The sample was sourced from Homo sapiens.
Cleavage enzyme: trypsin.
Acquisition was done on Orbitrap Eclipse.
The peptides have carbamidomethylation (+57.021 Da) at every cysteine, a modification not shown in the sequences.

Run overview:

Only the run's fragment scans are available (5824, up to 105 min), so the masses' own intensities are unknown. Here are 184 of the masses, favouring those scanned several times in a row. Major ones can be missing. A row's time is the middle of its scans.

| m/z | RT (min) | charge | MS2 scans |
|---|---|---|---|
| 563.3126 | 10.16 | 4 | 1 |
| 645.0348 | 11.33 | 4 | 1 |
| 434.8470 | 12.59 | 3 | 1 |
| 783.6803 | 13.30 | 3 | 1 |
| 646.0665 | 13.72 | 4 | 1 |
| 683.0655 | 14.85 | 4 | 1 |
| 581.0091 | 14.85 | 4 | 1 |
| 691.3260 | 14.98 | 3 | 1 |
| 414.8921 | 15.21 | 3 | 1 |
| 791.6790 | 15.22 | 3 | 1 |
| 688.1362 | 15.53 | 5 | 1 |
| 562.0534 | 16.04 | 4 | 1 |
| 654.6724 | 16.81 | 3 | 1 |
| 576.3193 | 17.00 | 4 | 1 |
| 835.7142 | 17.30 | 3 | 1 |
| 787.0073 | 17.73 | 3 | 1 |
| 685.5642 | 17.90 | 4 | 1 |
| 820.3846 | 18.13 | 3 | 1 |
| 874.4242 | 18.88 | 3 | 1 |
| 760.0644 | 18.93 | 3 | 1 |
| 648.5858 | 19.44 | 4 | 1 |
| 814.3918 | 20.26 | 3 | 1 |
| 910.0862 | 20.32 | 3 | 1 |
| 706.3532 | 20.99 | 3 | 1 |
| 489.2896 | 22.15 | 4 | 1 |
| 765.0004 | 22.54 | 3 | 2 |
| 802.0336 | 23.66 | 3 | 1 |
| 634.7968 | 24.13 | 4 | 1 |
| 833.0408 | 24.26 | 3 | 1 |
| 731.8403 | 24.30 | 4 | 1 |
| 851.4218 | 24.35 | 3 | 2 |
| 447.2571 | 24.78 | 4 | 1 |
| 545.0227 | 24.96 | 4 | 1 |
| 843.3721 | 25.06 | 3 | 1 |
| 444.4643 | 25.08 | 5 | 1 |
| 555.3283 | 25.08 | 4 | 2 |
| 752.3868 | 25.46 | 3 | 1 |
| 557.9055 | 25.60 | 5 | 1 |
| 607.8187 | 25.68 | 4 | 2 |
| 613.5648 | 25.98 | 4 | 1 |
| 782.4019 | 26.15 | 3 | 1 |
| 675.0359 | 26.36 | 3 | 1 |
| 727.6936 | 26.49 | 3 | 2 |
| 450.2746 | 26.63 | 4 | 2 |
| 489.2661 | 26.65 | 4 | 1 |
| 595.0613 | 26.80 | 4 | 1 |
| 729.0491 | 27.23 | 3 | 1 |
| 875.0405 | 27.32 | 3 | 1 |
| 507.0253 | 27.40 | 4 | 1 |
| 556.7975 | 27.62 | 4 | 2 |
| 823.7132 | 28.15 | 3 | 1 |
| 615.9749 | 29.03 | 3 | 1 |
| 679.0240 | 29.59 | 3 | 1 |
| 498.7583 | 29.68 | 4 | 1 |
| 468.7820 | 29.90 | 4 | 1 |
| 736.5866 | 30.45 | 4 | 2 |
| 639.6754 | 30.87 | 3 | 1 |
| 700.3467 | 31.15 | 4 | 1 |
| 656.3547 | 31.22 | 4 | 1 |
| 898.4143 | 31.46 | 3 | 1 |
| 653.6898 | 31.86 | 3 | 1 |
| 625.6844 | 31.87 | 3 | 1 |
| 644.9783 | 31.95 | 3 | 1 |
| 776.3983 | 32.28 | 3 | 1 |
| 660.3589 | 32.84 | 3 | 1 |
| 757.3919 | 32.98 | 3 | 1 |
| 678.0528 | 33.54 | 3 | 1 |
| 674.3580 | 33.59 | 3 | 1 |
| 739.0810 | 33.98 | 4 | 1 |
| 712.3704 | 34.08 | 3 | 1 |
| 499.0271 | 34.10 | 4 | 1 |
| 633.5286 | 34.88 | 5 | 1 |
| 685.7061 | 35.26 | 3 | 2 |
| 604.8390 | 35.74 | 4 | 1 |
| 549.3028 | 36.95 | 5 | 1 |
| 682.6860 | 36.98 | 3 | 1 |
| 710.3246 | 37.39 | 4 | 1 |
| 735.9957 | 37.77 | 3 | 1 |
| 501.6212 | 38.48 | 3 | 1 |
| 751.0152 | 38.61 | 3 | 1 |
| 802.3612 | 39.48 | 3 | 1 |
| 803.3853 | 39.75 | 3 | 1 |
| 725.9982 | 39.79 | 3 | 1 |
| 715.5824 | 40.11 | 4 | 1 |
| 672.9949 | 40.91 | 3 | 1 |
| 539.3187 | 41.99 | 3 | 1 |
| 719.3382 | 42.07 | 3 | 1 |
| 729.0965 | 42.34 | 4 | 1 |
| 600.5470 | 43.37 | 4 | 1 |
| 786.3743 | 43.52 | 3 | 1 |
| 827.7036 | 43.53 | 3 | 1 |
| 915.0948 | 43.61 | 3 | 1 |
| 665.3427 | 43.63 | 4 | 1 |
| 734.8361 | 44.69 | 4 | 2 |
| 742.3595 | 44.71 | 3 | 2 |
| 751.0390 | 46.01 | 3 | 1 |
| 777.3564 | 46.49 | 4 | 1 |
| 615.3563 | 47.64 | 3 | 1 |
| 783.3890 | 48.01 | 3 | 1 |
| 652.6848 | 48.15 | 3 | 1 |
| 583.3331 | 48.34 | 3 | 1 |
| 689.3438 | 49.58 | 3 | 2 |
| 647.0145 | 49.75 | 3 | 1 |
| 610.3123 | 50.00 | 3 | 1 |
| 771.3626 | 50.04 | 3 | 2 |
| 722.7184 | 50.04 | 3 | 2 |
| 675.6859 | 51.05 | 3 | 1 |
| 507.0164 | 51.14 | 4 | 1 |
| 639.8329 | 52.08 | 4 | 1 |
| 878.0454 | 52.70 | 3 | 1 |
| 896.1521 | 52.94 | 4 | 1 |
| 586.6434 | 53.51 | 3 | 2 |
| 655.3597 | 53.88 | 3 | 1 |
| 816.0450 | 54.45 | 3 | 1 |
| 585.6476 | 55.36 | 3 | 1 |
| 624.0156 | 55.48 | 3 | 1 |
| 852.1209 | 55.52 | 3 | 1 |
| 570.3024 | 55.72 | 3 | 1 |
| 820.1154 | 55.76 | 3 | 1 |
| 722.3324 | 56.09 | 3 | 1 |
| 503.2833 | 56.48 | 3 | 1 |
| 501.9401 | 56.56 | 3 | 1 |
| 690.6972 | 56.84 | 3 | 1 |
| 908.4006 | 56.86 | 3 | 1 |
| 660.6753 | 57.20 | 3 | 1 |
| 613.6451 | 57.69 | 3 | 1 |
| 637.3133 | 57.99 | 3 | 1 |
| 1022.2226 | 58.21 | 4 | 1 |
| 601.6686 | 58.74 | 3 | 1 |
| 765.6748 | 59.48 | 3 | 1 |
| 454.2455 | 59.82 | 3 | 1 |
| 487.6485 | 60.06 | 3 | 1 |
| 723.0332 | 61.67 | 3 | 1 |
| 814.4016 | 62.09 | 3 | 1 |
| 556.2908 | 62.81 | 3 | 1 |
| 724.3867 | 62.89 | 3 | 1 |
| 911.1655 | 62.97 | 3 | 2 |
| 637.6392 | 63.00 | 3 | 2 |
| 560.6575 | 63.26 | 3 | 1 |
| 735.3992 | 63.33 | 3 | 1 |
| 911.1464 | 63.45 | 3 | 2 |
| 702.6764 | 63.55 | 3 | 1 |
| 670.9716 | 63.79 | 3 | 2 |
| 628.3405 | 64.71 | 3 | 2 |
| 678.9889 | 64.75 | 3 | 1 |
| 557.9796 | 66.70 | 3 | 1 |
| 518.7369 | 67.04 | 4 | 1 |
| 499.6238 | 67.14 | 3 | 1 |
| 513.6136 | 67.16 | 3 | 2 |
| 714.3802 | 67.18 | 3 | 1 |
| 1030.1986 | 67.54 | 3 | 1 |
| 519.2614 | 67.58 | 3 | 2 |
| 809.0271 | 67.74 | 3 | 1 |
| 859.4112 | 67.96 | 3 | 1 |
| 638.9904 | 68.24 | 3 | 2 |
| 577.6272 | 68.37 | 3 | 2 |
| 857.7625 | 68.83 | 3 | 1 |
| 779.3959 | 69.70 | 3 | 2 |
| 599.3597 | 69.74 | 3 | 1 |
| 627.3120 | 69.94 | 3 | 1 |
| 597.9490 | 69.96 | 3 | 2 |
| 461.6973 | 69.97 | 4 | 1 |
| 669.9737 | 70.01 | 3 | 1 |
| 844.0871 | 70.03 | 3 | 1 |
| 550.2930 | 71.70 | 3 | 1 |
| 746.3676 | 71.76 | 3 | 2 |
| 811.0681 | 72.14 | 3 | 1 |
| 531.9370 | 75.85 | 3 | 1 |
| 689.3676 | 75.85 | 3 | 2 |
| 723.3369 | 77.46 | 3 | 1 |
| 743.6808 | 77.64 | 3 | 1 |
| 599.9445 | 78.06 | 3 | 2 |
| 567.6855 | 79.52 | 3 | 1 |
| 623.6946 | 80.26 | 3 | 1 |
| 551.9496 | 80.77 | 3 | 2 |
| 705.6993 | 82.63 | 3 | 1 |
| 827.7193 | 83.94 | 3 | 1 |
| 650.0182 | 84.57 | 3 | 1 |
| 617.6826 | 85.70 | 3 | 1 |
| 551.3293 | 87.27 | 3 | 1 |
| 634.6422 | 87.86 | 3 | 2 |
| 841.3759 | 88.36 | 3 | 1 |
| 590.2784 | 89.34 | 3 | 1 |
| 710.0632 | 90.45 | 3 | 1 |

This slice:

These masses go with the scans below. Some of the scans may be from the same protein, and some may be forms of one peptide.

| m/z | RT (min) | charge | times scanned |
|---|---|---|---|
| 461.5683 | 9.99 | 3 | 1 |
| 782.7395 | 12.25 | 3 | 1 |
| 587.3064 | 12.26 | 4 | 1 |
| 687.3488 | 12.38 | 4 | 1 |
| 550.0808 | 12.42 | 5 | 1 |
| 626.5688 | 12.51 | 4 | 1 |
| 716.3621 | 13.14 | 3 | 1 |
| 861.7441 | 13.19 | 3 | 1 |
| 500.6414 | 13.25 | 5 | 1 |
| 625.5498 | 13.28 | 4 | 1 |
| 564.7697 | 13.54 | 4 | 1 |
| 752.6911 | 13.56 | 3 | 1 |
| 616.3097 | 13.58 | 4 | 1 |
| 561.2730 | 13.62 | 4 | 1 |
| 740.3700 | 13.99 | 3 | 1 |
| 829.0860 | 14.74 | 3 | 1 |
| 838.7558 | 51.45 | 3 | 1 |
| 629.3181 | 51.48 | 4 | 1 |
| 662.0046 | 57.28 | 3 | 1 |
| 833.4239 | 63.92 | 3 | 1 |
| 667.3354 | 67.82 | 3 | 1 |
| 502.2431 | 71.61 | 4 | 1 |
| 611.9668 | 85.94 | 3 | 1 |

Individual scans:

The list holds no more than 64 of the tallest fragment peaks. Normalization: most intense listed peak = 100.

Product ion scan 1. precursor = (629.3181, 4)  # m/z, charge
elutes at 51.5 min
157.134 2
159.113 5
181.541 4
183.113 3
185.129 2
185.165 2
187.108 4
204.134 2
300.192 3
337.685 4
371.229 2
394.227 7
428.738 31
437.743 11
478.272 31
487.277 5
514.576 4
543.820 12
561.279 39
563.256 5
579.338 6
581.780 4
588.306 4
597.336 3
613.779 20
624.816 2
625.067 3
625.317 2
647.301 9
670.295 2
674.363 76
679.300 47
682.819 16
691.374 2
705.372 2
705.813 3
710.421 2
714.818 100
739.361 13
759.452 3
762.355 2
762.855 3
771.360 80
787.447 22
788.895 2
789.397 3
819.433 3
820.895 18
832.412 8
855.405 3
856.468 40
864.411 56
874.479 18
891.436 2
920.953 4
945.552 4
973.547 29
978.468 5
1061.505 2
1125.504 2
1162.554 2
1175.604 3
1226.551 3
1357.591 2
First choice: RFAADIISVLAMTM(ox)SGERECLK (confidence 0.99)
From: 26S proteasome non-ATPase regulatory subunit 2 (PSMD2, Q13200)
Fragment assignments: 157.134 internal-LA-CO, 159.113 internal-SV-CO, 185.129 internal-LA, 187.108 internal-SV, 300.192 internal-ISV, 337.685 b6²⁺, 371.229 internal-SVLA, 394.227 b7²⁺, 428.738 b8-H2O²⁺, 437.743 b8²⁺, 478.272 b9-H2O²⁺, 487.277 b9²⁺, 514.576 y13³⁺, 543.820 b10²⁺, 561.279 b5, 563.256 y9²⁺, 579.338 b11²⁺, 581.780 y10-CH4SO²⁺, 613.779 y10²⁺, 624.816 parent-H2O⁴⁺, 625.067 parent-NH3⁴⁺, 625.317 parent-NH3⁴⁺ isotope, 647.301 y11-CH4SO²⁺, 670.295 y11-H2O²⁺, 674.363 b6, 679.300 y11²⁺, 682.819 y12-CH4SO²⁺, 705.372 y5, 705.813 y12-H2O²⁺, 714.818 y12²⁺, 739.361 y13-CH4SO²⁺, 759.452 a7, 762.355 y13-H2O²⁺, 762.855 y13-H2O²⁺ isotope, 771.360 y13²⁺, 787.447 b7, 788.895 y14-CH4SO²⁺, 789.397 y14-CH4SO²⁺ isotope, 820.895 y14²⁺, 832.412 b16-NH3²⁺, 855.405 y15-H2O²⁺, 856.468 b8-H2O, 864.411 y15²⁺, 874.479 b8, 891.436 y7, 920.953 y16²⁺, 945.552 a9, 973.547 b9, 978.468 y8, 1061.505 y9-CH4SO, 1125.504 y9, 1162.554 y10-CH4SO, 1226.551 y10, 1357.591 y11

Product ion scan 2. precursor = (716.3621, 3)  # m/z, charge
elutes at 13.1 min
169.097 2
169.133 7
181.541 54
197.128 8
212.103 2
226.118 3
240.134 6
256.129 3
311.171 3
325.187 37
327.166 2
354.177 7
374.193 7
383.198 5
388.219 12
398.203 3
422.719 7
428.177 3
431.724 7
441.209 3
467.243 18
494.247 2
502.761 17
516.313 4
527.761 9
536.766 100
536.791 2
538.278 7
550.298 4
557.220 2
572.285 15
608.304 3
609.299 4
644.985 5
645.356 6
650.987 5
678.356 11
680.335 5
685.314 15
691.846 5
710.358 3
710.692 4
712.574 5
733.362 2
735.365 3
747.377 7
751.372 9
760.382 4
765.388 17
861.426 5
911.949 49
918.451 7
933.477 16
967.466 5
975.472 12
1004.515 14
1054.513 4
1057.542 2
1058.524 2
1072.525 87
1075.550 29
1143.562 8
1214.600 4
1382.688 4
First choice: PVQPQQSPAAAPGGTDEKPSGK (confidence 0.99)
From: 26S proteasome non-ATPase regulatory subunit 2 (PSMD2, Q13200)
Fragment assignments: 169.097 internal-PA, 169.133 a2, 197.128 b2, 212.103 internal-PGG, 226.118 internal-QP, 240.134 internal-PAA, 256.129 internal-SPA, 311.171 internal-PAAA, 325.187 b3, 327.166 internal-SPAA, 354.177 internal-QPQ, 388.219 y4, 428.177 internal-PGGTD, 441.209 internal-PQQS, 516.313 y5, 527.761 y11-H2O²⁺, 536.766 y11²⁺, 550.298 b5, 557.220 internal-PGGTDE, 572.285 y12²⁺, 608.304 y19³⁺, 609.299 internal-PQQSPA, 645.356 y6, 650.987 y20³⁺, 678.356 b6, 691.846 y15²⁺, 710.358 parent-H2O³⁺, 710.692 parent-NH3³⁺, 735.365 y16²⁺, 747.377 b7-H2O, 760.382 y7, 765.388 b7, 861.426 y8, 911.949 y19²⁺, 918.451 y9, 933.477 b9, 967.466 y20-NH3²⁺, 975.472 y10, 1004.515 b10, 1054.513 y11-H2O, 1057.542 b11-H2O, 1058.524 b11-NH3, 1072.525 y11, 1075.550 b11, 1143.562 y12, 1214.600 y13, 1382.688 y15

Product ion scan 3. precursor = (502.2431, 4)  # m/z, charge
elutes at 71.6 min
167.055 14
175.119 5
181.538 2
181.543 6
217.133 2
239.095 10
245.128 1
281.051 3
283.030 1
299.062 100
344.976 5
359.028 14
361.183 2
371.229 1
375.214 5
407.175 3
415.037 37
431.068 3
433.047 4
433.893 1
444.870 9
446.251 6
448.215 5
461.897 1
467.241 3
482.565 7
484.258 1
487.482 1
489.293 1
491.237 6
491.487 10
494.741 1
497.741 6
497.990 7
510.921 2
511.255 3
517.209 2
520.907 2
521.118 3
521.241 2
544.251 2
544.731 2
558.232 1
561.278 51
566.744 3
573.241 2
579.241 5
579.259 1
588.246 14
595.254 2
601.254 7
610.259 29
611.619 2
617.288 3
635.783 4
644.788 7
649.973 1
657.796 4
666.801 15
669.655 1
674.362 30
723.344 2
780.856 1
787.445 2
First choice: no reliable match

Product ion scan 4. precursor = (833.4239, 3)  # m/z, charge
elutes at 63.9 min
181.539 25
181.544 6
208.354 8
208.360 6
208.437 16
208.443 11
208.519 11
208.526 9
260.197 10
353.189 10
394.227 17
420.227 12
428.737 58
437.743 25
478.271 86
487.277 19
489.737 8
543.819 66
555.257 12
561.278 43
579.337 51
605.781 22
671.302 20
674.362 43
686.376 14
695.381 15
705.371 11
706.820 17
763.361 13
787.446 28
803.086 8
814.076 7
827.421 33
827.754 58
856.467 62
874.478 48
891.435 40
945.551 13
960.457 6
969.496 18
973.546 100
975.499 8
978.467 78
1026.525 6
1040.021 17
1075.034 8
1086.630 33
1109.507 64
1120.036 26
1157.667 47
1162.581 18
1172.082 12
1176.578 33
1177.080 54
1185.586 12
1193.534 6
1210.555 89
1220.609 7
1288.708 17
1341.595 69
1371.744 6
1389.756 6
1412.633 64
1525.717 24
Against scan 1, the neutral mass is about 15.99 Da lighter. The peaks in common include scan 1's b8²⁺, b9, b9²⁺, b10²⁺, b11²⁺, y5, y7 and y8. Moved by the same mass, divided by the ion's charge: scan 1's y9 to 1109.507, y9²⁺ to 555.257, y10 to 1210.555, y10²⁺ to 605.781, y11 to 1341.595.
First choice: RFAADIISVLAMTMSGERECLK (confidence 0.99)
From: 26S proteasome non-ATPase regulatory subunit 2 (PSMD2, Q13200)
Fragment assignments: 260.197 y2, 353.189 y5²⁺, 394.227 b7²⁺, 420.227 y3, 428.737 b8-H2O²⁺, 437.743 b8²⁺, 478.271 b9-H2O²⁺, 487.277 b9²⁺, 489.737 y8²⁺, 543.819 b10²⁺, 555.257 y9²⁺, 561.278 b5, 579.337 b11²⁺, 605.781 y10²⁺, 671.302 y11²⁺, 674.362 b6, 686.376 b13-H2O²⁺, 695.381 b13²⁺, 705.371 y5, 706.820 y12²⁺, 763.361 y13²⁺, 787.446 b7, 827.421 parent-H2O³⁺, 827.754 parent-NH3³⁺, 856.467 b8-H2O, 874.478 b8, 891.435 y7, 945.551 a9, 960.457 y8-H2O, 969.496 y17²⁺, 973.546 b9, 975.499 b18²⁺, 978.467 y8, 1040.021 b19²⁺, 1086.630 b10, 1109.507 y9, 1120.036 b20²⁺, 1157.667 b11, 1162.581 y21-H2O²⁺, 1176.578 b21²⁺, 1177.080 b21²⁺ isotope, 1193.534 y10-NH3, 1210.555 y10, 1288.708 b12, 1341.595 y11, 1371.744 b13-H2O, 1389.756 b13, 1412.633 y12, 1525.717 y13

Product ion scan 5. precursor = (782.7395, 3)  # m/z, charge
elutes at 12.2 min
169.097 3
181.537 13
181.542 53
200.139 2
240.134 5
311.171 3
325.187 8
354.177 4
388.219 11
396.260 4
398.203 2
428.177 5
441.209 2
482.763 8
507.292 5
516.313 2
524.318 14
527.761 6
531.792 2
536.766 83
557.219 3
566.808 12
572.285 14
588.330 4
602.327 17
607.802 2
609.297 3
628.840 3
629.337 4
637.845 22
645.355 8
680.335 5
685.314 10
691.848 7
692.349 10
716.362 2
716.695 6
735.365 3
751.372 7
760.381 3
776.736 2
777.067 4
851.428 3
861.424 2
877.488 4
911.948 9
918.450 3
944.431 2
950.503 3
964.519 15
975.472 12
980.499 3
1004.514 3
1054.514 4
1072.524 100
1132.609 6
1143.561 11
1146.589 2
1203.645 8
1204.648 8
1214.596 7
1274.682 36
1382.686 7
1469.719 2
Compared with scan 2, this peptide measures about 199.13 Da heavier. Shared peaks include that scan's y11²⁺, y12, y12²⁺, y13, y15, y15²⁺, y16²⁺ and y19²⁺. Moved by the same mass: scan 2's b2 to 396.260 (b4 here), b3 to 524.318 (b5 here), b6 to 877.488 (b8 here), b7 to 964.519 (b9 here), b9 to 1132.609 (b11 here).
First choice: KAPVQPQQSPAAAPGGTDEKPSGK (confidence 0.99)
From: 26S proteasome non-ATPase regulatory subunit 2 (PSMD2, Q13200)
Fragment assignments: 169.097 internal-AP, 200.139 b2, 240.134 internal-PAA, 311.171 internal-PAAA, 325.187 internal-PVQ, 354.177 internal-QPQ, 388.219 y4, 396.260 b4, 428.177 internal-PGGTD, 441.209 internal-PQQS, 482.763 b9²⁺, 507.292 b5-NH3, 516.313 y5, 524.318 b5, 527.761 y11-H2O²⁺, 536.766 y11²⁺, 557.219 internal-PGGTDE, 566.808 b11²⁺, 572.285 y12²⁺, 602.327 b12²⁺, 607.802 y13²⁺, 609.297 internal-PQQSPA, 628.840 b13-H2O²⁺, 629.337 b13-NH3²⁺, 637.845 b13²⁺, 645.355 y6, 691.848 y15²⁺, 692.349 y15²⁺ isotope, 716.362 y22³⁺, 716.695 y22³⁺ isotope, 735.365 y16²⁺, 760.381 y7, 776.736 parent-H2O³⁺, 777.067 parent-NH3³⁺, 851.428 b18²⁺, 861.424 y8, 877.488 b8, 911.948 y19²⁺, 918.450 y9, 964.519 b9, 975.472 y10, 1054.514 y11-H2O, 1072.524 y11, 1132.609 b11, 1143.561 y12, 1203.645 b12, 1204.648 b12 isotope, 1214.596 y13, 1274.682 b13, 1382.686 y15, 1469.719 y16

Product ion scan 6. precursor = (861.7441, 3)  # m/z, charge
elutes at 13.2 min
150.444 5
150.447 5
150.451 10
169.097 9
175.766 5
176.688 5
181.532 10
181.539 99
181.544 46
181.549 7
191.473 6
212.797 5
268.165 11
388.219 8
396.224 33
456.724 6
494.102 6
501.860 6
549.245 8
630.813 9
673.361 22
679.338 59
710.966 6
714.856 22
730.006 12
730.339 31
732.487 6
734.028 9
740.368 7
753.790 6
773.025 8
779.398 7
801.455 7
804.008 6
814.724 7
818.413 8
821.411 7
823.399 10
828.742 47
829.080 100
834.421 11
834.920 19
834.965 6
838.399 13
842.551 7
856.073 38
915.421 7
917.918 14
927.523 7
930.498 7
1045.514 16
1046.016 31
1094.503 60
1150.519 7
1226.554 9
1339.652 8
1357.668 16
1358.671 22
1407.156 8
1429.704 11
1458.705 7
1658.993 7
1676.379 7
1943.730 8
First choice: APVQPQQS(ph)PAAAPGGTDEKPSGKER (confidence 0.99)
From: 26S proteasome non-ATPase regulatory subunit 2 (PSMD2, Q13200)
Fragment assignments: 169.097 b2, 268.165 b3, 396.224 b4, 630.813 y12²⁺, 673.361 y6, 679.338 y13²⁺, 714.856 y14²⁺, 801.455 y7, 818.413 b8-H3PO4, 829.080 parent-H3PO4³⁺, 834.421 y17²⁺, 834.920 y17²⁺ isotope, 856.073 parent-NH3³⁺, 917.918 y18²⁺, 930.498 y8, 1094.503 y21²⁺, 1226.554 b12, 1357.668 y13, 1358.671 y13 isotope

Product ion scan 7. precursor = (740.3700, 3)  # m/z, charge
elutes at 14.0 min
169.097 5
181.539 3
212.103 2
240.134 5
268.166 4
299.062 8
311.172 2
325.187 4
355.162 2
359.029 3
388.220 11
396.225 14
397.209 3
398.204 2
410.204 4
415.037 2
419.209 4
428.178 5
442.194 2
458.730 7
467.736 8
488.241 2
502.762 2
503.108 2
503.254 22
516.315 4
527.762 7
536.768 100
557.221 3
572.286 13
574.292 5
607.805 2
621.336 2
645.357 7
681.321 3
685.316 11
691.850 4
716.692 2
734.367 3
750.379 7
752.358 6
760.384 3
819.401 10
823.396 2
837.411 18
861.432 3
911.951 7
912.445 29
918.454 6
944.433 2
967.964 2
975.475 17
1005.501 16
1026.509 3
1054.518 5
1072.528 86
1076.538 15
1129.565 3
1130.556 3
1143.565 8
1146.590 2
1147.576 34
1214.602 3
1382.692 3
Relative to scan 2, the neutral mass is about 72.02 Da heavier. The peaks in common include that scan's y10, y11, y11²⁺, y12, y12²⁺, y13, y15 and y15²⁺. Shifted by that mass: scan 2's b6 to 750.379 (b7 here), b7 to 837.411 (b8 here), b9 to 1005.501 (b10 here), b10 to 1076.538 (b11 here), b11 to 1147.576 (b12 here).
First choice: APVQPQQ(deam)SPAAAPGGTDEKPSGK (confidence 0.70) or PAVQPQQ(deam)SPAAAPGGTDEKPSGK (confidence 0.15) or APVQPQ(deam)QSPAAAPGGTDEKPSGK (confidence 0.10)
From: 26S proteasome non-ATPase regulatory subunit 2 (PSMD2, Q13200), if the peptide is right
Fragment assignments (top candidate): 169.097 b2, 212.103 internal-PGG, 240.134 internal-PAA, 268.166 b3, 311.172 internal-PAAA, 325.187 internal-PVQ, 355.162 internal-PQQ(deam), 388.220 y4, 396.225 b4, 428.178 internal-PGGTD, 442.194 internal-PQQ(deam)S, 488.241 y10²⁺, 516.315 y5, 527.762 y11-H2O²⁺, 536.768 y11²⁺, 557.221 internal-PGGTDE, 572.286 y12²⁺, 607.805 y13²⁺, 621.336 b6, 645.357 y6, 691.850 y15²⁺, 716.692 y22³⁺, 734.367 parent-H2O³⁺, 750.379 b7, 760.384 y7, 819.401 b8-H2O, 837.411 b8, 861.432 y8, 912.445 y19²⁺, 918.454 y9, 967.964 y20-NH3²⁺, 975.475 y10, 1005.501 b10, 1054.518 y11-H2O, 1072.528 y11, 1076.538 b11, 1129.565 b12-H2O, 1130.556 b12-NH3, 1143.565 y12, 1147.576 b12, 1214.602 y13, 1382.692 y15

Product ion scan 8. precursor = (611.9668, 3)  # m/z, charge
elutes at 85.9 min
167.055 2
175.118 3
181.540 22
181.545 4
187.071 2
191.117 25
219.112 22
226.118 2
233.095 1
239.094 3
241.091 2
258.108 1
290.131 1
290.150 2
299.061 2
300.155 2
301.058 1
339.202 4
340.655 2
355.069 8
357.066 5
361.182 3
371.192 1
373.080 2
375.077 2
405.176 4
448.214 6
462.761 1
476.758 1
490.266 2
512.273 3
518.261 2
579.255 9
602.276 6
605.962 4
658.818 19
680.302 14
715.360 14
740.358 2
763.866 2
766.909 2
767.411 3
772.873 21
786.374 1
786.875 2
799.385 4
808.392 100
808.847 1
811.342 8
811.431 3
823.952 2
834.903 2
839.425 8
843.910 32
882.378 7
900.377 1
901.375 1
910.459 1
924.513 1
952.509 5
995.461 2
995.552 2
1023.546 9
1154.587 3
First choice: no peptide assigned

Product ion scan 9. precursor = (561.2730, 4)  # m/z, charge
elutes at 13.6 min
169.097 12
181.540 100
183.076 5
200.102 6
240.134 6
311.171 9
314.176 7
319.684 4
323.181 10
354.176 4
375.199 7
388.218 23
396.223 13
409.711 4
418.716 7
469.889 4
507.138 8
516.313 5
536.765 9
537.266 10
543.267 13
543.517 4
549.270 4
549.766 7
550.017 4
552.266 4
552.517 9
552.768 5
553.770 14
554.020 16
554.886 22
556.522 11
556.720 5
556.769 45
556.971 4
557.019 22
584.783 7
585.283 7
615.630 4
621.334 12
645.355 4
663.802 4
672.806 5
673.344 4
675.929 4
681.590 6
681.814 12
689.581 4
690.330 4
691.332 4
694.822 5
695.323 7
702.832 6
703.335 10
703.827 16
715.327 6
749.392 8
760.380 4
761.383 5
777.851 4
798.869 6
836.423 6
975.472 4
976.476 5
First choice: unassigned

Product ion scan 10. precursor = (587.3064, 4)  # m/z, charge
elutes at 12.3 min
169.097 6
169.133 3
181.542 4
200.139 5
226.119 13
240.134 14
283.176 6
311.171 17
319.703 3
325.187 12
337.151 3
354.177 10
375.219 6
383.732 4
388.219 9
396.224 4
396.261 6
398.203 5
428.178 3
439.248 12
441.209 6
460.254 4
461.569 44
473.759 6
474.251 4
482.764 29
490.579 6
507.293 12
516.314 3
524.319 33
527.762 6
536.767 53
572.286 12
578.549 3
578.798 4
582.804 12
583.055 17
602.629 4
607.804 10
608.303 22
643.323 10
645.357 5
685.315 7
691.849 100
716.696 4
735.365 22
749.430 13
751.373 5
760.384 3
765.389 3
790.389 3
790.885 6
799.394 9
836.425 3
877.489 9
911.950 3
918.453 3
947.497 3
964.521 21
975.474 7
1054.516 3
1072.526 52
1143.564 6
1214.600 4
Same neutral mass as scan 5, at another charge and at about the same time. Shared peaks include that scan's y11²⁺, y12, y12²⁺, y13, y13²⁺, y15²⁺, y16²⁺ and y19²⁺.
First choice: KAPVQPQQSPAAAPGGTDEKPSGK (confidence 0.99)
From: 26S proteasome non-ATPase regulatory subunit 2 (PSMD2, Q13200)
Fragment assignments: 169.097 internal-AP, 200.139 b2, 226.119 internal-QP, 240.134 internal-PAA, 311.171 internal-PAAA, 325.187 internal-PVQ, 354.177 internal-QPQ, 375.219 b7²⁺, 388.219 y4, 396.224 internal-APVQ, 396.261 b4, 428.178 internal-PGGTD, 439.248 b8²⁺, 441.209 internal-PQQS, 461.569 y15³⁺, 473.759 b9-H2O²⁺, 474.251 b9-NH3²⁺, 482.764 b9²⁺, 490.579 y16³⁺, 507.293 b5-NH3, 516.314 y5, 524.319 b5, 527.762 y11-H2O²⁺, 536.767 y11²⁺, 572.286 y12²⁺, 582.804 parent-H2O⁴⁺, 583.055 parent-NH3⁴⁺, 607.804 y13²⁺, 608.303 y19³⁺, 643.323 y14²⁺, 645.357 y6, 691.849 y15²⁺, 735.365 y16²⁺, 749.430 b7, 760.384 y7, 790.389 y17-H2O²⁺, 790.885 y17-NH3²⁺, 799.394 y17²⁺, 877.489 b8, 911.950 y19²⁺, 918.453 y9, 947.497 b9-NH3, 964.521 b9, 975.474 y10, 1054.516 y11-H2O, 1072.526 y11, 1143.564 y12, 1214.600 y13

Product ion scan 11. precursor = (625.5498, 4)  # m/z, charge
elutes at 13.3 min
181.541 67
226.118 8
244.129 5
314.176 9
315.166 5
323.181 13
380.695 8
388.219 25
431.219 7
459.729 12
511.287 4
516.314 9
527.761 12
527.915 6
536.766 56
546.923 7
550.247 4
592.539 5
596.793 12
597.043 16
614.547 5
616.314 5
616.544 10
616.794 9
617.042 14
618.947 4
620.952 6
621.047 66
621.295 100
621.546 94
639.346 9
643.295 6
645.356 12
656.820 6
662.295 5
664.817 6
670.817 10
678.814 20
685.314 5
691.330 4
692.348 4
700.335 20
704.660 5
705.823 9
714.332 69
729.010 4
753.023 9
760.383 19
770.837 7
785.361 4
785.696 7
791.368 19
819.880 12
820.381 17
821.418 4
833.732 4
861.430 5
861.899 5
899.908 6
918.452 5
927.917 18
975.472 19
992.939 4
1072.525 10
First choice: none found

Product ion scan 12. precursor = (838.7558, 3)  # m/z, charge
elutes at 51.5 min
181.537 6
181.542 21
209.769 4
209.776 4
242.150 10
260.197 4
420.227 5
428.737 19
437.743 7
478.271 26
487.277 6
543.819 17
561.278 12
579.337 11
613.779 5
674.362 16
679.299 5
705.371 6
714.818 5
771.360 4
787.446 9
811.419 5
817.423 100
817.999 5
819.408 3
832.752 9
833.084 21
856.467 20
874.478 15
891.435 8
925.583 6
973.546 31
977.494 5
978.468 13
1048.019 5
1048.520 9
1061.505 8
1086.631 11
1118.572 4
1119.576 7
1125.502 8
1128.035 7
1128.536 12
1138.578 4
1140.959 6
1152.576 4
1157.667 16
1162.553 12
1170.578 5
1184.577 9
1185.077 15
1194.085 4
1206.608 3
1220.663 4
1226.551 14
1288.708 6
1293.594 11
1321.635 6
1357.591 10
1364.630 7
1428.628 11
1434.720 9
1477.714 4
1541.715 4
The same neutral mass as scan 1, at another charge and at about the same time. Recurring here: that scan's y8, y9, y10, y10²⁺, y11, y11²⁺, y12²⁺ and y13²⁺.
First choice: RFAADIISVLAMTM(ox)SGERECLK (confidence 0.99)
From: 26S proteasome non-ATPase regulatory subunit 2 (PSMD2, Q13200)
Fragment assignments: 260.197 y2, 420.227 y3, 428.737 b8-H2O²⁺, 437.743 b8²⁺, 478.271 b9-H2O²⁺, 487.277 b9²⁺, 543.819 b10²⁺, 561.278 b5, 579.337 b11²⁺, 613.779 y10²⁺, 674.362 b6, 679.299 y11²⁺, 705.371 y5, 714.818 y12²⁺, 771.360 y13²⁺, 787.446 b7, 817.423 parent-CH4SO³⁺, 832.752 parent-H2O³⁺, 833.084 parent-NH3³⁺, 856.467 b8-H2O, 874.478 b8, 891.435 y7, 973.546 b9, 977.494 y17²⁺, 978.468 y8, 1048.019 b19²⁺, 1048.520 b19²⁺ isotope, 1061.505 y9-CH4SO, 1086.631 b10, 1125.502 y9, 1128.035 b20²⁺, 1128.536 b20²⁺ isotope, 1157.667 b11, 1162.553 y10-CH4SO, 1170.578 y21-H2O²⁺, 1184.577 b21²⁺, 1185.077 b21²⁺ isotope, 1226.551 y10, 1288.708 b12, 1293.594 y11-CH4SO, 1357.591 y11, 1364.630 y12-CH4SO, 1428.628 y12, 1477.714 y13-CH4SO, 1541.715 y13

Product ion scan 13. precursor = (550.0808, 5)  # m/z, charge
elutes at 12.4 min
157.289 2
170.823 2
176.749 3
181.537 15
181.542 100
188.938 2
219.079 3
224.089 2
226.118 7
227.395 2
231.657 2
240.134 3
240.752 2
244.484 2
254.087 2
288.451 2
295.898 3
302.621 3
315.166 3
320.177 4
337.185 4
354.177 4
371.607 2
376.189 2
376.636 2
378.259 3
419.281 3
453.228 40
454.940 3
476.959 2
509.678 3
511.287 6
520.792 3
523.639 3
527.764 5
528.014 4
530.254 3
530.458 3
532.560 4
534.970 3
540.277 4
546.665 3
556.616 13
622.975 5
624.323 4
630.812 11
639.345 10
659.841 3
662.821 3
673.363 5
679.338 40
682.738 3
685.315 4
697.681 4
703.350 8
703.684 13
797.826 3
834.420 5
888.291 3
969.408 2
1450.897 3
Compared with scan 6, the neutral mass is about 163.16 Da heavier. Recurring here: that scan's y6, y12²⁺, y13²⁺ and y17²⁺.
First choice: DKAPVQPQQSPAAAPGGTDEKPSGKER (confidence 0.90)
From: 26S proteasome non-ATPase regulatory subunit 2 (PSMD2, Q13200)
Fragment assignments: 226.118 b2-H2O, 240.134 internal-PAA, 315.166 b3, 320.177 b6²⁺, 337.185 y6²⁺, 354.177 internal-QPQ, 453.228 y13³⁺, 511.287 b5, 540.277 b10²⁺, 556.616 y17³⁺, 624.323 b12²⁺, 630.812 y12²⁺, 639.345 b6, 659.841 b13²⁺, 673.363 y6, 679.338 y13²⁺, 703.350 y21³⁺, 703.684 y21³⁺ isotope, 834.420 y17²⁺

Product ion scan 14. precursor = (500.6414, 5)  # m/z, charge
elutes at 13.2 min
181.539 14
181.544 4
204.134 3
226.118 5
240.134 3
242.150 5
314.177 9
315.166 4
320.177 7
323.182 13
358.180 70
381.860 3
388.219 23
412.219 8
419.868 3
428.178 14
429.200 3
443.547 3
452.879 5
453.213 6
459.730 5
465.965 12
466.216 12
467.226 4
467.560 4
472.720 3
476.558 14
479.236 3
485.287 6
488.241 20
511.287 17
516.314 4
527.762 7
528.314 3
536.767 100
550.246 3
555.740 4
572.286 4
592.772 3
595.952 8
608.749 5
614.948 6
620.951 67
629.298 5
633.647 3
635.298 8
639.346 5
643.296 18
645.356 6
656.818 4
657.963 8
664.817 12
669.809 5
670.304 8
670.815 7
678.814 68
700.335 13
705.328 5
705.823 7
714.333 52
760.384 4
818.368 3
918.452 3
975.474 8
First choice: no confident match

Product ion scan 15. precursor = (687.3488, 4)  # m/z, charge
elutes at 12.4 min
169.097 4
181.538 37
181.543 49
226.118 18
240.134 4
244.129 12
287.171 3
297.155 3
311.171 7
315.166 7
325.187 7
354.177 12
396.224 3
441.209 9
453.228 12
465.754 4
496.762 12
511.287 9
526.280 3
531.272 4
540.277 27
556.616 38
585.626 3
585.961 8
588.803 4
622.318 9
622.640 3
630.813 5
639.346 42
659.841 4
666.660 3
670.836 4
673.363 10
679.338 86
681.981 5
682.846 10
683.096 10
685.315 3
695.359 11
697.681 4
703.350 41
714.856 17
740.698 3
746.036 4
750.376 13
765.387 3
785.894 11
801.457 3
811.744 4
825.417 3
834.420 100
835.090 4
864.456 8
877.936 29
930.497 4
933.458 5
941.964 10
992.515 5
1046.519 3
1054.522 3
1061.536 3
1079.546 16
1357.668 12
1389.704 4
The same neutral mass as scan 13, in a different charge state and at about the same time. Shared peaks include scan 13's b13²⁺, y6, y12²⁺, y13²⁺, y13³⁺, y17²⁺, y17³⁺ and y21³⁺.
First choice: DKAPVQPQQSPAAAPGGTDEKPSGKER (confidence 0.99)
From: 26S proteasome non-ATPase regulatory subunit 2 (PSMD2, Q13200)
Fragment assignments: 169.097 internal-AP, 226.118 b2-H2O, 240.134 internal-PAA, 244.129 b2, 287.171 a3, 297.155 b3-H2O, 311.171 b6-H2O²⁺, 315.166 b3, 325.187 internal-PVQ, 354.177 internal-QPQ, 396.224 internal-APVQ, 441.209 internal-PQQS, 453.228 y13³⁺, 465.754 y8²⁺, 496.762 b9²⁺, 511.287 b5, 531.272 b10-H2O²⁺, 540.277 b10²⁺, 556.616 y17³⁺, 585.626 y18³⁺, 588.803 b11²⁺, 622.318 b6-NH3, 630.813 y12²⁺, 639.346 b6, 659.841 b13²⁺, 673.363 y6, 679.338 y13²⁺, 682.846 parent-H2O⁴⁺, 683.096 parent-NH3⁴⁺, 695.359 b14²⁺, 703.350 y21³⁺, 714.856 y14²⁺, 746.036 y22³⁺, 750.376 y15²⁺, 785.894 y16²⁺, 801.457 y7, 825.417 y17-H2O²⁺, 834.420 y17²⁺, 835.090 y25³⁺, 864.456 b8, 877.936 y18²⁺, 930.497 y8, 933.458 y19-NH3²⁺, 941.964 y19²⁺, 992.515 b9, 1054.522 y21²⁺, 1061.536 b10-H2O, 1079.546 b10, 1357.668 y13, 1389.704 b14

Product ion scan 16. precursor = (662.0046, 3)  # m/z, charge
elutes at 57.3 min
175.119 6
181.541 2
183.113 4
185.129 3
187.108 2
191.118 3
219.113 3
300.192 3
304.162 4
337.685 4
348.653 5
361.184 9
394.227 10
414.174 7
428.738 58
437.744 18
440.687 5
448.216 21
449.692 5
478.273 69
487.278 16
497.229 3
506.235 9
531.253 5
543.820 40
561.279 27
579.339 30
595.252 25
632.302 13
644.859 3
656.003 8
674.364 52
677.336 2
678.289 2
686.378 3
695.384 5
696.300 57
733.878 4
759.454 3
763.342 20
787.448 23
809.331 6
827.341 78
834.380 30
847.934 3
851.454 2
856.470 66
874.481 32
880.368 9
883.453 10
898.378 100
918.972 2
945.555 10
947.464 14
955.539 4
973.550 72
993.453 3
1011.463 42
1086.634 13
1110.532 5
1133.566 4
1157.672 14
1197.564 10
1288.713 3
Against scan 1, the neutral mass is about 530.25 Da lighter. The peaks in common include that scan's b7, b7²⁺, b8, b8²⁺, b9, b9²⁺, b10²⁺ and b11²⁺. Shifted by that mass: that scan's y5 to 175.119 (y1 here), y7 to 361.184 (y3 here), y8 to 448.216 (y4 here), y9 to 595.252 (y5 here), y10 to 696.300 (y6 here).
First choice: RFAADIISVLAMTM(ox)SGER (confidence 0.99)
From: 26S proteasome non-ATPase regulatory subunit 2 (PSMD2, Q13200)
Fragment assignments: 175.119 y1, 185.129 internal-LA, 187.108 internal-SV, 191.118 internal-FA-CO, 219.113 internal-FA, 300.192 internal-ISV, 304.162 y2, 337.685 b6²⁺, 348.653 y6²⁺, 361.184 y3, 394.227 b7²⁺, 414.174 y7²⁺, 428.738 b8-H2O²⁺, 437.744 b8²⁺, 440.687 y8-H2O²⁺, 448.216 y4, 449.692 y8²⁺, 478.273 b9-H2O²⁺, 487.278 b9²⁺, 497.229 y9-H2O²⁺, 506.235 y9²⁺, 531.253 y5-CH4SO, 543.820 b10²⁺, 561.279 b5, 579.339 b11²⁺, 595.252 y5, 632.302 y6-CH4SO, 644.859 b12²⁺, 656.003 parent-H2O³⁺, 674.364 b6, 678.289 y6-H2O, 686.378 b13-H2O²⁺, 695.384 b13²⁺, 696.300 y6, 759.454 a7, 763.342 y7-CH4SO, 787.448 b7, 809.331 y7-H2O, 827.341 y7, 834.380 y8-CH4SO, 856.470 b8-H2O, 874.481 b8, 880.368 y8-H2O, 898.378 y8, 945.555 a9, 947.464 y9-CH4SO, 955.539 b9-H2O, 973.550 b9, 993.453 y9-H2O, 1011.463 y9, 1086.634 b10, 1110.532 y10, 1133.566 y11-CH4SO, 1157.672 b11, 1197.564 y11, 1288.713 b12

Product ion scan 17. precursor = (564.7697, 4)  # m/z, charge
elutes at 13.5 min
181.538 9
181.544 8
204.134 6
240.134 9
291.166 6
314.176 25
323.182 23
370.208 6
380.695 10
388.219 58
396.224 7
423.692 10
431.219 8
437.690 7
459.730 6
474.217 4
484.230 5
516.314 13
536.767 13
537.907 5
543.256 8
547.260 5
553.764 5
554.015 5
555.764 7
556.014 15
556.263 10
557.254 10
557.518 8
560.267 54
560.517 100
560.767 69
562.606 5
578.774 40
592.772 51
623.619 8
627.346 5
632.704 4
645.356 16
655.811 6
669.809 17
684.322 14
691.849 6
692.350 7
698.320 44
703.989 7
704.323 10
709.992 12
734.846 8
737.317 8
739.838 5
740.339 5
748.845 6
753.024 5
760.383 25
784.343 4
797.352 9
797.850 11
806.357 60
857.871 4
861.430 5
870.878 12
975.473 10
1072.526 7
First choice: no reliable match

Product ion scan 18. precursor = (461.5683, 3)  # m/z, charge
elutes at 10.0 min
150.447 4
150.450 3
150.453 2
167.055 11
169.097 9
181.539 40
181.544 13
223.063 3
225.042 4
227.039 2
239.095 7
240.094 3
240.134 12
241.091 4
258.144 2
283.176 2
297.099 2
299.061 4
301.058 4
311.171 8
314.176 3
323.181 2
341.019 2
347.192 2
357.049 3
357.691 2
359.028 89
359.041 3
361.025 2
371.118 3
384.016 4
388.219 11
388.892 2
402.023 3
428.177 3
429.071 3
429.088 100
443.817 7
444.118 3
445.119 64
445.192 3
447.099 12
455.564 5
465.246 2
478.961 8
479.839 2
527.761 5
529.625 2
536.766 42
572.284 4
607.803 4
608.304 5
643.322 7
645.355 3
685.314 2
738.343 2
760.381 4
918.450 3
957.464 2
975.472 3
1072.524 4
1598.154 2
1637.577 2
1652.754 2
Against scan 2, this peptide measures about 764.38 Da lighter. Shared peaks include scan 2's y4, y6, y7, y9, y10, y11, y11²⁺ and y12²⁺. Moved by the same mass: that scan's b9 to 169.097 (b2 here), b10 to 240.134 (b3 here), b11 to 311.171 (b4 here).
First choice: PAAAPGGTDEKPSGK (confidence 0.99)
From: 26S proteasome non-ATPase regulatory subunit 2 (PSMD2, Q13200)
Fragment assignments: 169.097 b2, 240.134 b3, 283.176 a4, 311.171 b4, 314.176 y6-H2O²⁺, 323.181 y6²⁺, 388.219 y4, 428.177 internal-PGGTD, 455.564 parent-H2O³⁺, 465.246 b6, 527.761 y11-H2O²⁺, 536.766 y11²⁺, 572.284 y12²⁺, 607.803 y13²⁺, 608.304 y13²⁺ isotope, 643.322 y14²⁺, 645.355 y6, 738.343 b9, 760.381 y7, 918.450 y9, 957.464 y10-H2O, 975.472 y10, 1072.524 y11

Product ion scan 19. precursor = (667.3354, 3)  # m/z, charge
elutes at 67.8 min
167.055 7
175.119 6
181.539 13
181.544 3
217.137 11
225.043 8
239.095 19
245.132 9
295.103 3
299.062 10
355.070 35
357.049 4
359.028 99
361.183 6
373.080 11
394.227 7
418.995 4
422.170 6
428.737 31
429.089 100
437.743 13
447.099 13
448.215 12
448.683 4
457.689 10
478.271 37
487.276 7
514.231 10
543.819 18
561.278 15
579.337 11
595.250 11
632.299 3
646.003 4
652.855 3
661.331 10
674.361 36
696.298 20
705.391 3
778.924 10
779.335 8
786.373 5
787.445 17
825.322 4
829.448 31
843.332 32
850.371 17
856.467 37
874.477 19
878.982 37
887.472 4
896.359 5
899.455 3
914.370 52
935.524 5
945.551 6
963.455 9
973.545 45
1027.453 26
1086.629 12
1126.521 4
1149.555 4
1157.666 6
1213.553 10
Against scan 16, this peptide measures about 15.99 Da heavier. Shared peaks include scan 16's b10²⁺, b11, b11²⁺, y1, y3, y4, y5 and y6. Moved by the same mass, divided by the ion's charge: that scan's b12²⁺ to 652.855, y7 to 843.332, y7²⁺ to 422.170, y8 to 914.370, y8²⁺ to 457.689.
First choice: RFAADIISVLAM(ox)TM(ox)SGER (confidence 0.99)
From: 26S proteasome non-ATPase regulatory subunit 2 (PSMD2, Q13200)
Fragment assignments: 175.119 y1, 361.183 y3, 394.227 b7²⁺, 422.170 y7²⁺, 428.737 b8-H2O²⁺, 437.743 b8²⁺, 448.215 y4, 448.683 y8-H2O²⁺, 457.689 y8²⁺, 478.271 b9-H2O²⁺, 487.276 b9²⁺, 514.231 y9²⁺, 543.819 b10²⁺, 561.278 b5, 579.337 b11²⁺, 595.250 y5, 632.299 y6-CH4SO, 646.003 parent-CH4SO³⁺, 652.855 b12²⁺, 661.331 parent-H2O³⁺, 674.361 b6, 696.298 y6, 779.335 y7-CH4SO, 787.445 b7, 825.322 y7-H2O, 843.332 y7, 850.371 y8-CH4SO, 856.467 b8-H2O, 874.477 b8, 896.359 y8-H2O, 914.370 y8, 945.551 a9, 963.455 y9-CH4SO, 973.545 b9, 1027.453 y9, 1086.629 b10, 1126.521 y10, 1149.555 y11-CH4SO, 1157.666 b11, 1213.553 y11

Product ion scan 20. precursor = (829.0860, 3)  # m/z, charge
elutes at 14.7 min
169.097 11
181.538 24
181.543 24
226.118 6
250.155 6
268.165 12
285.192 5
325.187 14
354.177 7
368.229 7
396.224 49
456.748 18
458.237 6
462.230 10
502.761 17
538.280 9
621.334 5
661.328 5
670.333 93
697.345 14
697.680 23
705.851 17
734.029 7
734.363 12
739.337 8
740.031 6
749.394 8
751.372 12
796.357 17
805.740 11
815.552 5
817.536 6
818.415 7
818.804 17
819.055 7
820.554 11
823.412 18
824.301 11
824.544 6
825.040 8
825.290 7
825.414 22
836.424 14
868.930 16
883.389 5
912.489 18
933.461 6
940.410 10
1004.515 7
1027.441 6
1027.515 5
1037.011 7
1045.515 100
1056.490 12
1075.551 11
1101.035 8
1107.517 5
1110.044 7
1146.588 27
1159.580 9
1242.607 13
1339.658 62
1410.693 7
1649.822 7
First choice: APVQPQQSPAAAPGGTDEKPS(-h2o)GKER (confidence 0.30) or APVQPQQSPAAAPGGTDE(-h2o)KPSGKER (confidence 0.25) or APVQPQQSPAAAPGGTDEKPSGKE(-h2o)R (confidence 0.25) or another sequence or form (confidence 0.20)
From: 26S proteasome non-ATPase regulatory subunit 2 (PSMD2, Q13200), if the peptide is right
Fragment assignments (top candidate): 169.097 b2, 226.118 internal-QP, 250.155 b3-H2O, 268.165 b3, 325.187 internal-PVQ, 354.177 internal-QPQ, 368.229 a4, 396.224 b4, 456.748 y8²⁺, 621.334 b6, 661.328 y13-H2O²⁺, 670.333 y13²⁺, 705.851 y14²⁺, 740.031 y22³⁺, 749.394 b7, 818.415 b8-H2O, 823.412 parent-NH3³⁺, 825.414 y17²⁺, 836.424 b8, 868.930 y18²⁺, 912.489 y8, 1004.515 b10, 1027.515 y9, 1037.011 y21-NH3²⁺, 1045.515 y21²⁺, 1075.551 b11, 1101.035 y22-NH3²⁺, 1146.588 b12, 1242.607 y12, 1339.658 y13, 1410.693 y14, 1649.822 y17

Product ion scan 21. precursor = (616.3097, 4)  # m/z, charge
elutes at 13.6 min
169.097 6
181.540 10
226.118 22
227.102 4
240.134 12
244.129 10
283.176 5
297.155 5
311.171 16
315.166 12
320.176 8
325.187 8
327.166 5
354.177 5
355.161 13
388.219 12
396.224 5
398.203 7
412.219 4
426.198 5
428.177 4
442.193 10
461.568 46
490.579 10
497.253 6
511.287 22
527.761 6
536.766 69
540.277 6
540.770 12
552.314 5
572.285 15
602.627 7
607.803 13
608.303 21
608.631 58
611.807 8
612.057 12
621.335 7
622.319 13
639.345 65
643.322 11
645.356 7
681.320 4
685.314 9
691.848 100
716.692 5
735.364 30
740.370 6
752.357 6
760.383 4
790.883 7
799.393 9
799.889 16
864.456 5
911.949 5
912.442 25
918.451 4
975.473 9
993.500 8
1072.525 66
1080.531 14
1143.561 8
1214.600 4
Compared with scan 5, the neutral mass is about 116.01 Da heavier. The peaks in common include scan 5's y11, y11²⁺, y12, y12²⁺, y13, y13²⁺, y15²⁺ and y16²⁺. Moved by the same mass, divided by the ion's charge: scan 5's b8 to 993.500 (b9 here), b9 to 1080.531 (b10 here), b9²⁺ to 540.770 (b10²⁺ here).
First choice: DKAPVQPQQ(deam)SPAAAPGGTDEKPSGK (confidence 0.95)
From: 26S proteasome non-ATPase regulatory subunit 2 (PSMD2, Q13200)
Fragment assignments: 169.097 internal-AP, 226.118 b2-H2O, 227.102 b2-NH3, 240.134 internal-PAA, 244.129 b2, 297.155 b3-H2O, 311.171 b6-H2O²⁺, 315.166 b3, 320.176 b6²⁺, 325.187 internal-PVQ, 327.166 internal-SPAA, 354.177 internal-QPQ, 355.161 internal-PQQ(deam), 388.219 y4, 396.224 internal-APVQ, 412.219 b4, 428.177 internal-PGGTD, 442.193 internal-PQQ(deam)S, 461.568 y15³⁺, 490.579 y16³⁺, 497.253 b9²⁺, 511.287 b5, 527.761 y11-H2O²⁺, 536.766 y11²⁺, 540.770 b10²⁺, 572.285 y12²⁺, 607.803 y13²⁺, 608.631 y19³⁺, 611.807 parent-H2O⁴⁺, 612.057 parent-NH3⁴⁺, 621.335 b6-H2O, 622.319 b6-NH3, 639.345 b6, 643.322 y14²⁺, 645.356 y6, 691.848 y15²⁺, 716.692 y22³⁺, 735.364 y16²⁺, 740.370 y23³⁺, 760.383 y7, 790.883 y17-H2O²⁺, 799.889 y17²⁺, 864.456 b8, 912.442 y19²⁺, 918.451 y9, 975.473 y10, 993.500 b9, 1072.525 y11, 1080.531 b10, 1143.561 y12, 1214.600 y13

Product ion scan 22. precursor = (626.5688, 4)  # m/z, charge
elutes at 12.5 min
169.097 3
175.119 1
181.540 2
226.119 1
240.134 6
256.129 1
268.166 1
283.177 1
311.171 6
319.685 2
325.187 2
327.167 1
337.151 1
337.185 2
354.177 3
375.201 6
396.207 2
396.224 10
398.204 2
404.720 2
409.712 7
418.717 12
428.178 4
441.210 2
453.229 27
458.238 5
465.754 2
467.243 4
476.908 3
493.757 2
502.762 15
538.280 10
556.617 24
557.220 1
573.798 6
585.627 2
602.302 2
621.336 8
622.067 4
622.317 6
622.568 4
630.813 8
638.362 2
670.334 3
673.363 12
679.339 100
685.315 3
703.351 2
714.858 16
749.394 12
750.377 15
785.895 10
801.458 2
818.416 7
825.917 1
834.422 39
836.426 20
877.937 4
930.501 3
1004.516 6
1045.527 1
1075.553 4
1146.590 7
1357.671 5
Against scan 6, the neutral mass is about 79.96 Da lighter. The peaks in common include scan 6's b4, y6, y7, y8, y12²⁺, y13²⁺, y14²⁺ and y17²⁺. Shifted by that mass, divided by the ion's charge: scan 6's b12 to 1146.590, y18²⁺ to 877.937.
First choice: APVQPQQSPAAAPGGTDEKPSGKER (confidence 0.80) or PAVQPQQSPAAAPGGTDEKPSGKER (confidence 0.15)
From: 26S proteasome non-ATPase regulatory subunit 2 (PSMD2, Q13200), if the peptide is right
Fragment assignments (top candidate): 169.097 b2, 175.119 y1, 226.119 internal-QP, 240.134 internal-PAA, 256.129 internal-SPA, 268.166 b3, 311.171 internal-PAAA, 325.187 internal-PVQ, 327.167 internal-SPAA, 337.185 y6²⁺, 354.177 internal-QPQ, 396.224 b4, 428.178 internal-PGGTD, 441.210 internal-PQQS, 453.229 y13³⁺, 465.754 y8²⁺, 476.908 y14³⁺, 556.617 y17³⁺, 557.220 internal-PGGTDE, 585.627 y18³⁺, 602.302 y11²⁺, 621.336 b6, 622.067 parent-H2O⁴⁺, 622.317 parent-NH3⁴⁺, 622.568 parent-NH3⁴⁺ isotope, 630.813 y12²⁺, 670.334 y13-H2O²⁺, 673.363 y6, 679.339 y13²⁺, 703.351 y21³⁺, 714.858 y14²⁺, 749.394 b7, 750.377 y15²⁺, 785.895 y16²⁺, 801.458 y7, 818.416 b8-H2O, 834.422 y17²⁺, 836.426 b8, 877.937 y18²⁺, 930.501 y8, 1004.516 b10, 1045.527 y9, 1075.553 b11, 1146.590 b12

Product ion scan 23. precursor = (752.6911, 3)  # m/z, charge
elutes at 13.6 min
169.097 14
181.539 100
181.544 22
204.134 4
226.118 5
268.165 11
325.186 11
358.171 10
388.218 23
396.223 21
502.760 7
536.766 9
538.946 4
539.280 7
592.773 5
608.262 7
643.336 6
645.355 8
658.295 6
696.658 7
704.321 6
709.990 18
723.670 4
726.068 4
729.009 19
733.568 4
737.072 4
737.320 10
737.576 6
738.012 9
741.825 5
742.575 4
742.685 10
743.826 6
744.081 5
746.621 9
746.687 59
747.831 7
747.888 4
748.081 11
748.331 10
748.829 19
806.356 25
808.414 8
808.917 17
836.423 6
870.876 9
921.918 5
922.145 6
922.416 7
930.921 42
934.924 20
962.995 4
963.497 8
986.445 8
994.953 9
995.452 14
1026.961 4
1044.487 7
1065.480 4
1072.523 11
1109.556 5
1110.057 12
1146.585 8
First choice: APVQPQQSPAAAPGGTDEKPSGK with a calcium ion in place of two protons (+37.947 Da); the site is not settled (confidence 0.40) or another sequence or form (confidence 0.60)
From: 26S proteasome non-ATPase regulatory subunit 2 (PSMD2, Q13200), if the peptide is right
Fragment assignments: 169.097 b2, 204.134 y2, 226.118 internal-APG, 268.165 b3, 325.186 internal-PVQ, 388.218 y4, 396.223 b4, 645.355 y6, 696.658 y21³⁺, 729.009 y22³⁺, 746.687 parent-H2O³⁺, 836.423 b8, 921.918 y19-H2O²⁺, 922.416 y19-NH3²⁺, 930.921 y19²⁺, 934.924 b19²⁺, 986.445 y20-NH3²⁺, 994.953 y20²⁺, 995.452 y20²⁺ isotope, 1026.961 b21²⁺, 1044.487 y21²⁺, 1146.585 b12

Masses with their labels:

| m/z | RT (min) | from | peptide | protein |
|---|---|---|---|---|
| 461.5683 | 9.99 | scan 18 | PAAAPGGTDEKPSGK | PSMD2 |
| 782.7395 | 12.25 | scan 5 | KAPVQPQQSPAAAPGGTDEKPSGK | PSMD2 |
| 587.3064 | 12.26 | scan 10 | KAPVQPQQSPAAAPGGTDEKPSGK | PSMD2 |
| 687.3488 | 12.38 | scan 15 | DKAPVQPQQSPAAAPGGTDEKPSGKER | PSMD2 |
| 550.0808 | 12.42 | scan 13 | DKAPVQPQQSPAAAPGGTDEKPSGKER | PSMD2 |
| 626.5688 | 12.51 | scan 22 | APVQPQQSPAAAPGGTDEKPSGKER (uncertain) | PSMD2, if the peptide is right |
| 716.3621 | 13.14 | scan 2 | PVQPQQSPAAAPGGTDEKPSGK | PSMD2 |
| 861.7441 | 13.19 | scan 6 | APVQPQQS(ph)PAAAPGGTDEKPSGKER | PSMD2 |
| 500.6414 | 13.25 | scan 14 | unlabelled | - |
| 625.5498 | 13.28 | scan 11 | unlabelled | - |
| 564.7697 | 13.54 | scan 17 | unlabelled | - |
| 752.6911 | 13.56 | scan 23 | APVQPQQSPAAAPGGTDEKPSGK plus a calcium ion in place of two protons (+37.947 Da), site not determined (only a guess) | PSMD2, if the peptide is right |
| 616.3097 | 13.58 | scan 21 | DKAPVQPQQ(deam)SPAAAPGGTDEKPSGK | PSMD2 |
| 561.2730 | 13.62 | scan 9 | unlabelled | - |
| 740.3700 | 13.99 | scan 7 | APVQPQQ(deam)SPAAAPGGTDEKPSGK (uncertain) | PSMD2, if the peptide is right |
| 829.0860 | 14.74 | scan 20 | APVQPQQSPAAAPGGTDEKPS(-h2o)GKER (only a guess) | PSMD2, if the peptide is right |
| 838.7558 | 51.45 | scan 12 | RFAADIISVLAMTM(ox)SGERECLK | PSMD2 |
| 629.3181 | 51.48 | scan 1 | RFAADIISVLAMTM(ox)SGERECLK | PSMD2 |
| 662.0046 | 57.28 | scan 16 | RFAADIISVLAMTM(ox)SGER | PSMD2 |
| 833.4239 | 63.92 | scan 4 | RFAADIISVLAMTMSGERECLK | PSMD2 |
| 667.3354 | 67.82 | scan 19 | RFAADIISVLAM(ox)TM(ox)SGER | PSMD2 |
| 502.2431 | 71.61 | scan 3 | unlabelled | - |
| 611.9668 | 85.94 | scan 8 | unlabelled | - |

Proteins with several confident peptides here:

- Scans 1, 2, 4, 5, 6, 10, 12, 13, 15, 16, 18, 19 and 21: 8 peptides of 26S proteasome non-ATPase regulatory subunit 2 (PSMD2, Q13200). These scans cover residues 7-33 and 120-141 of its 908 residues. Scans 7, 20, 22 and 23 may belong here too.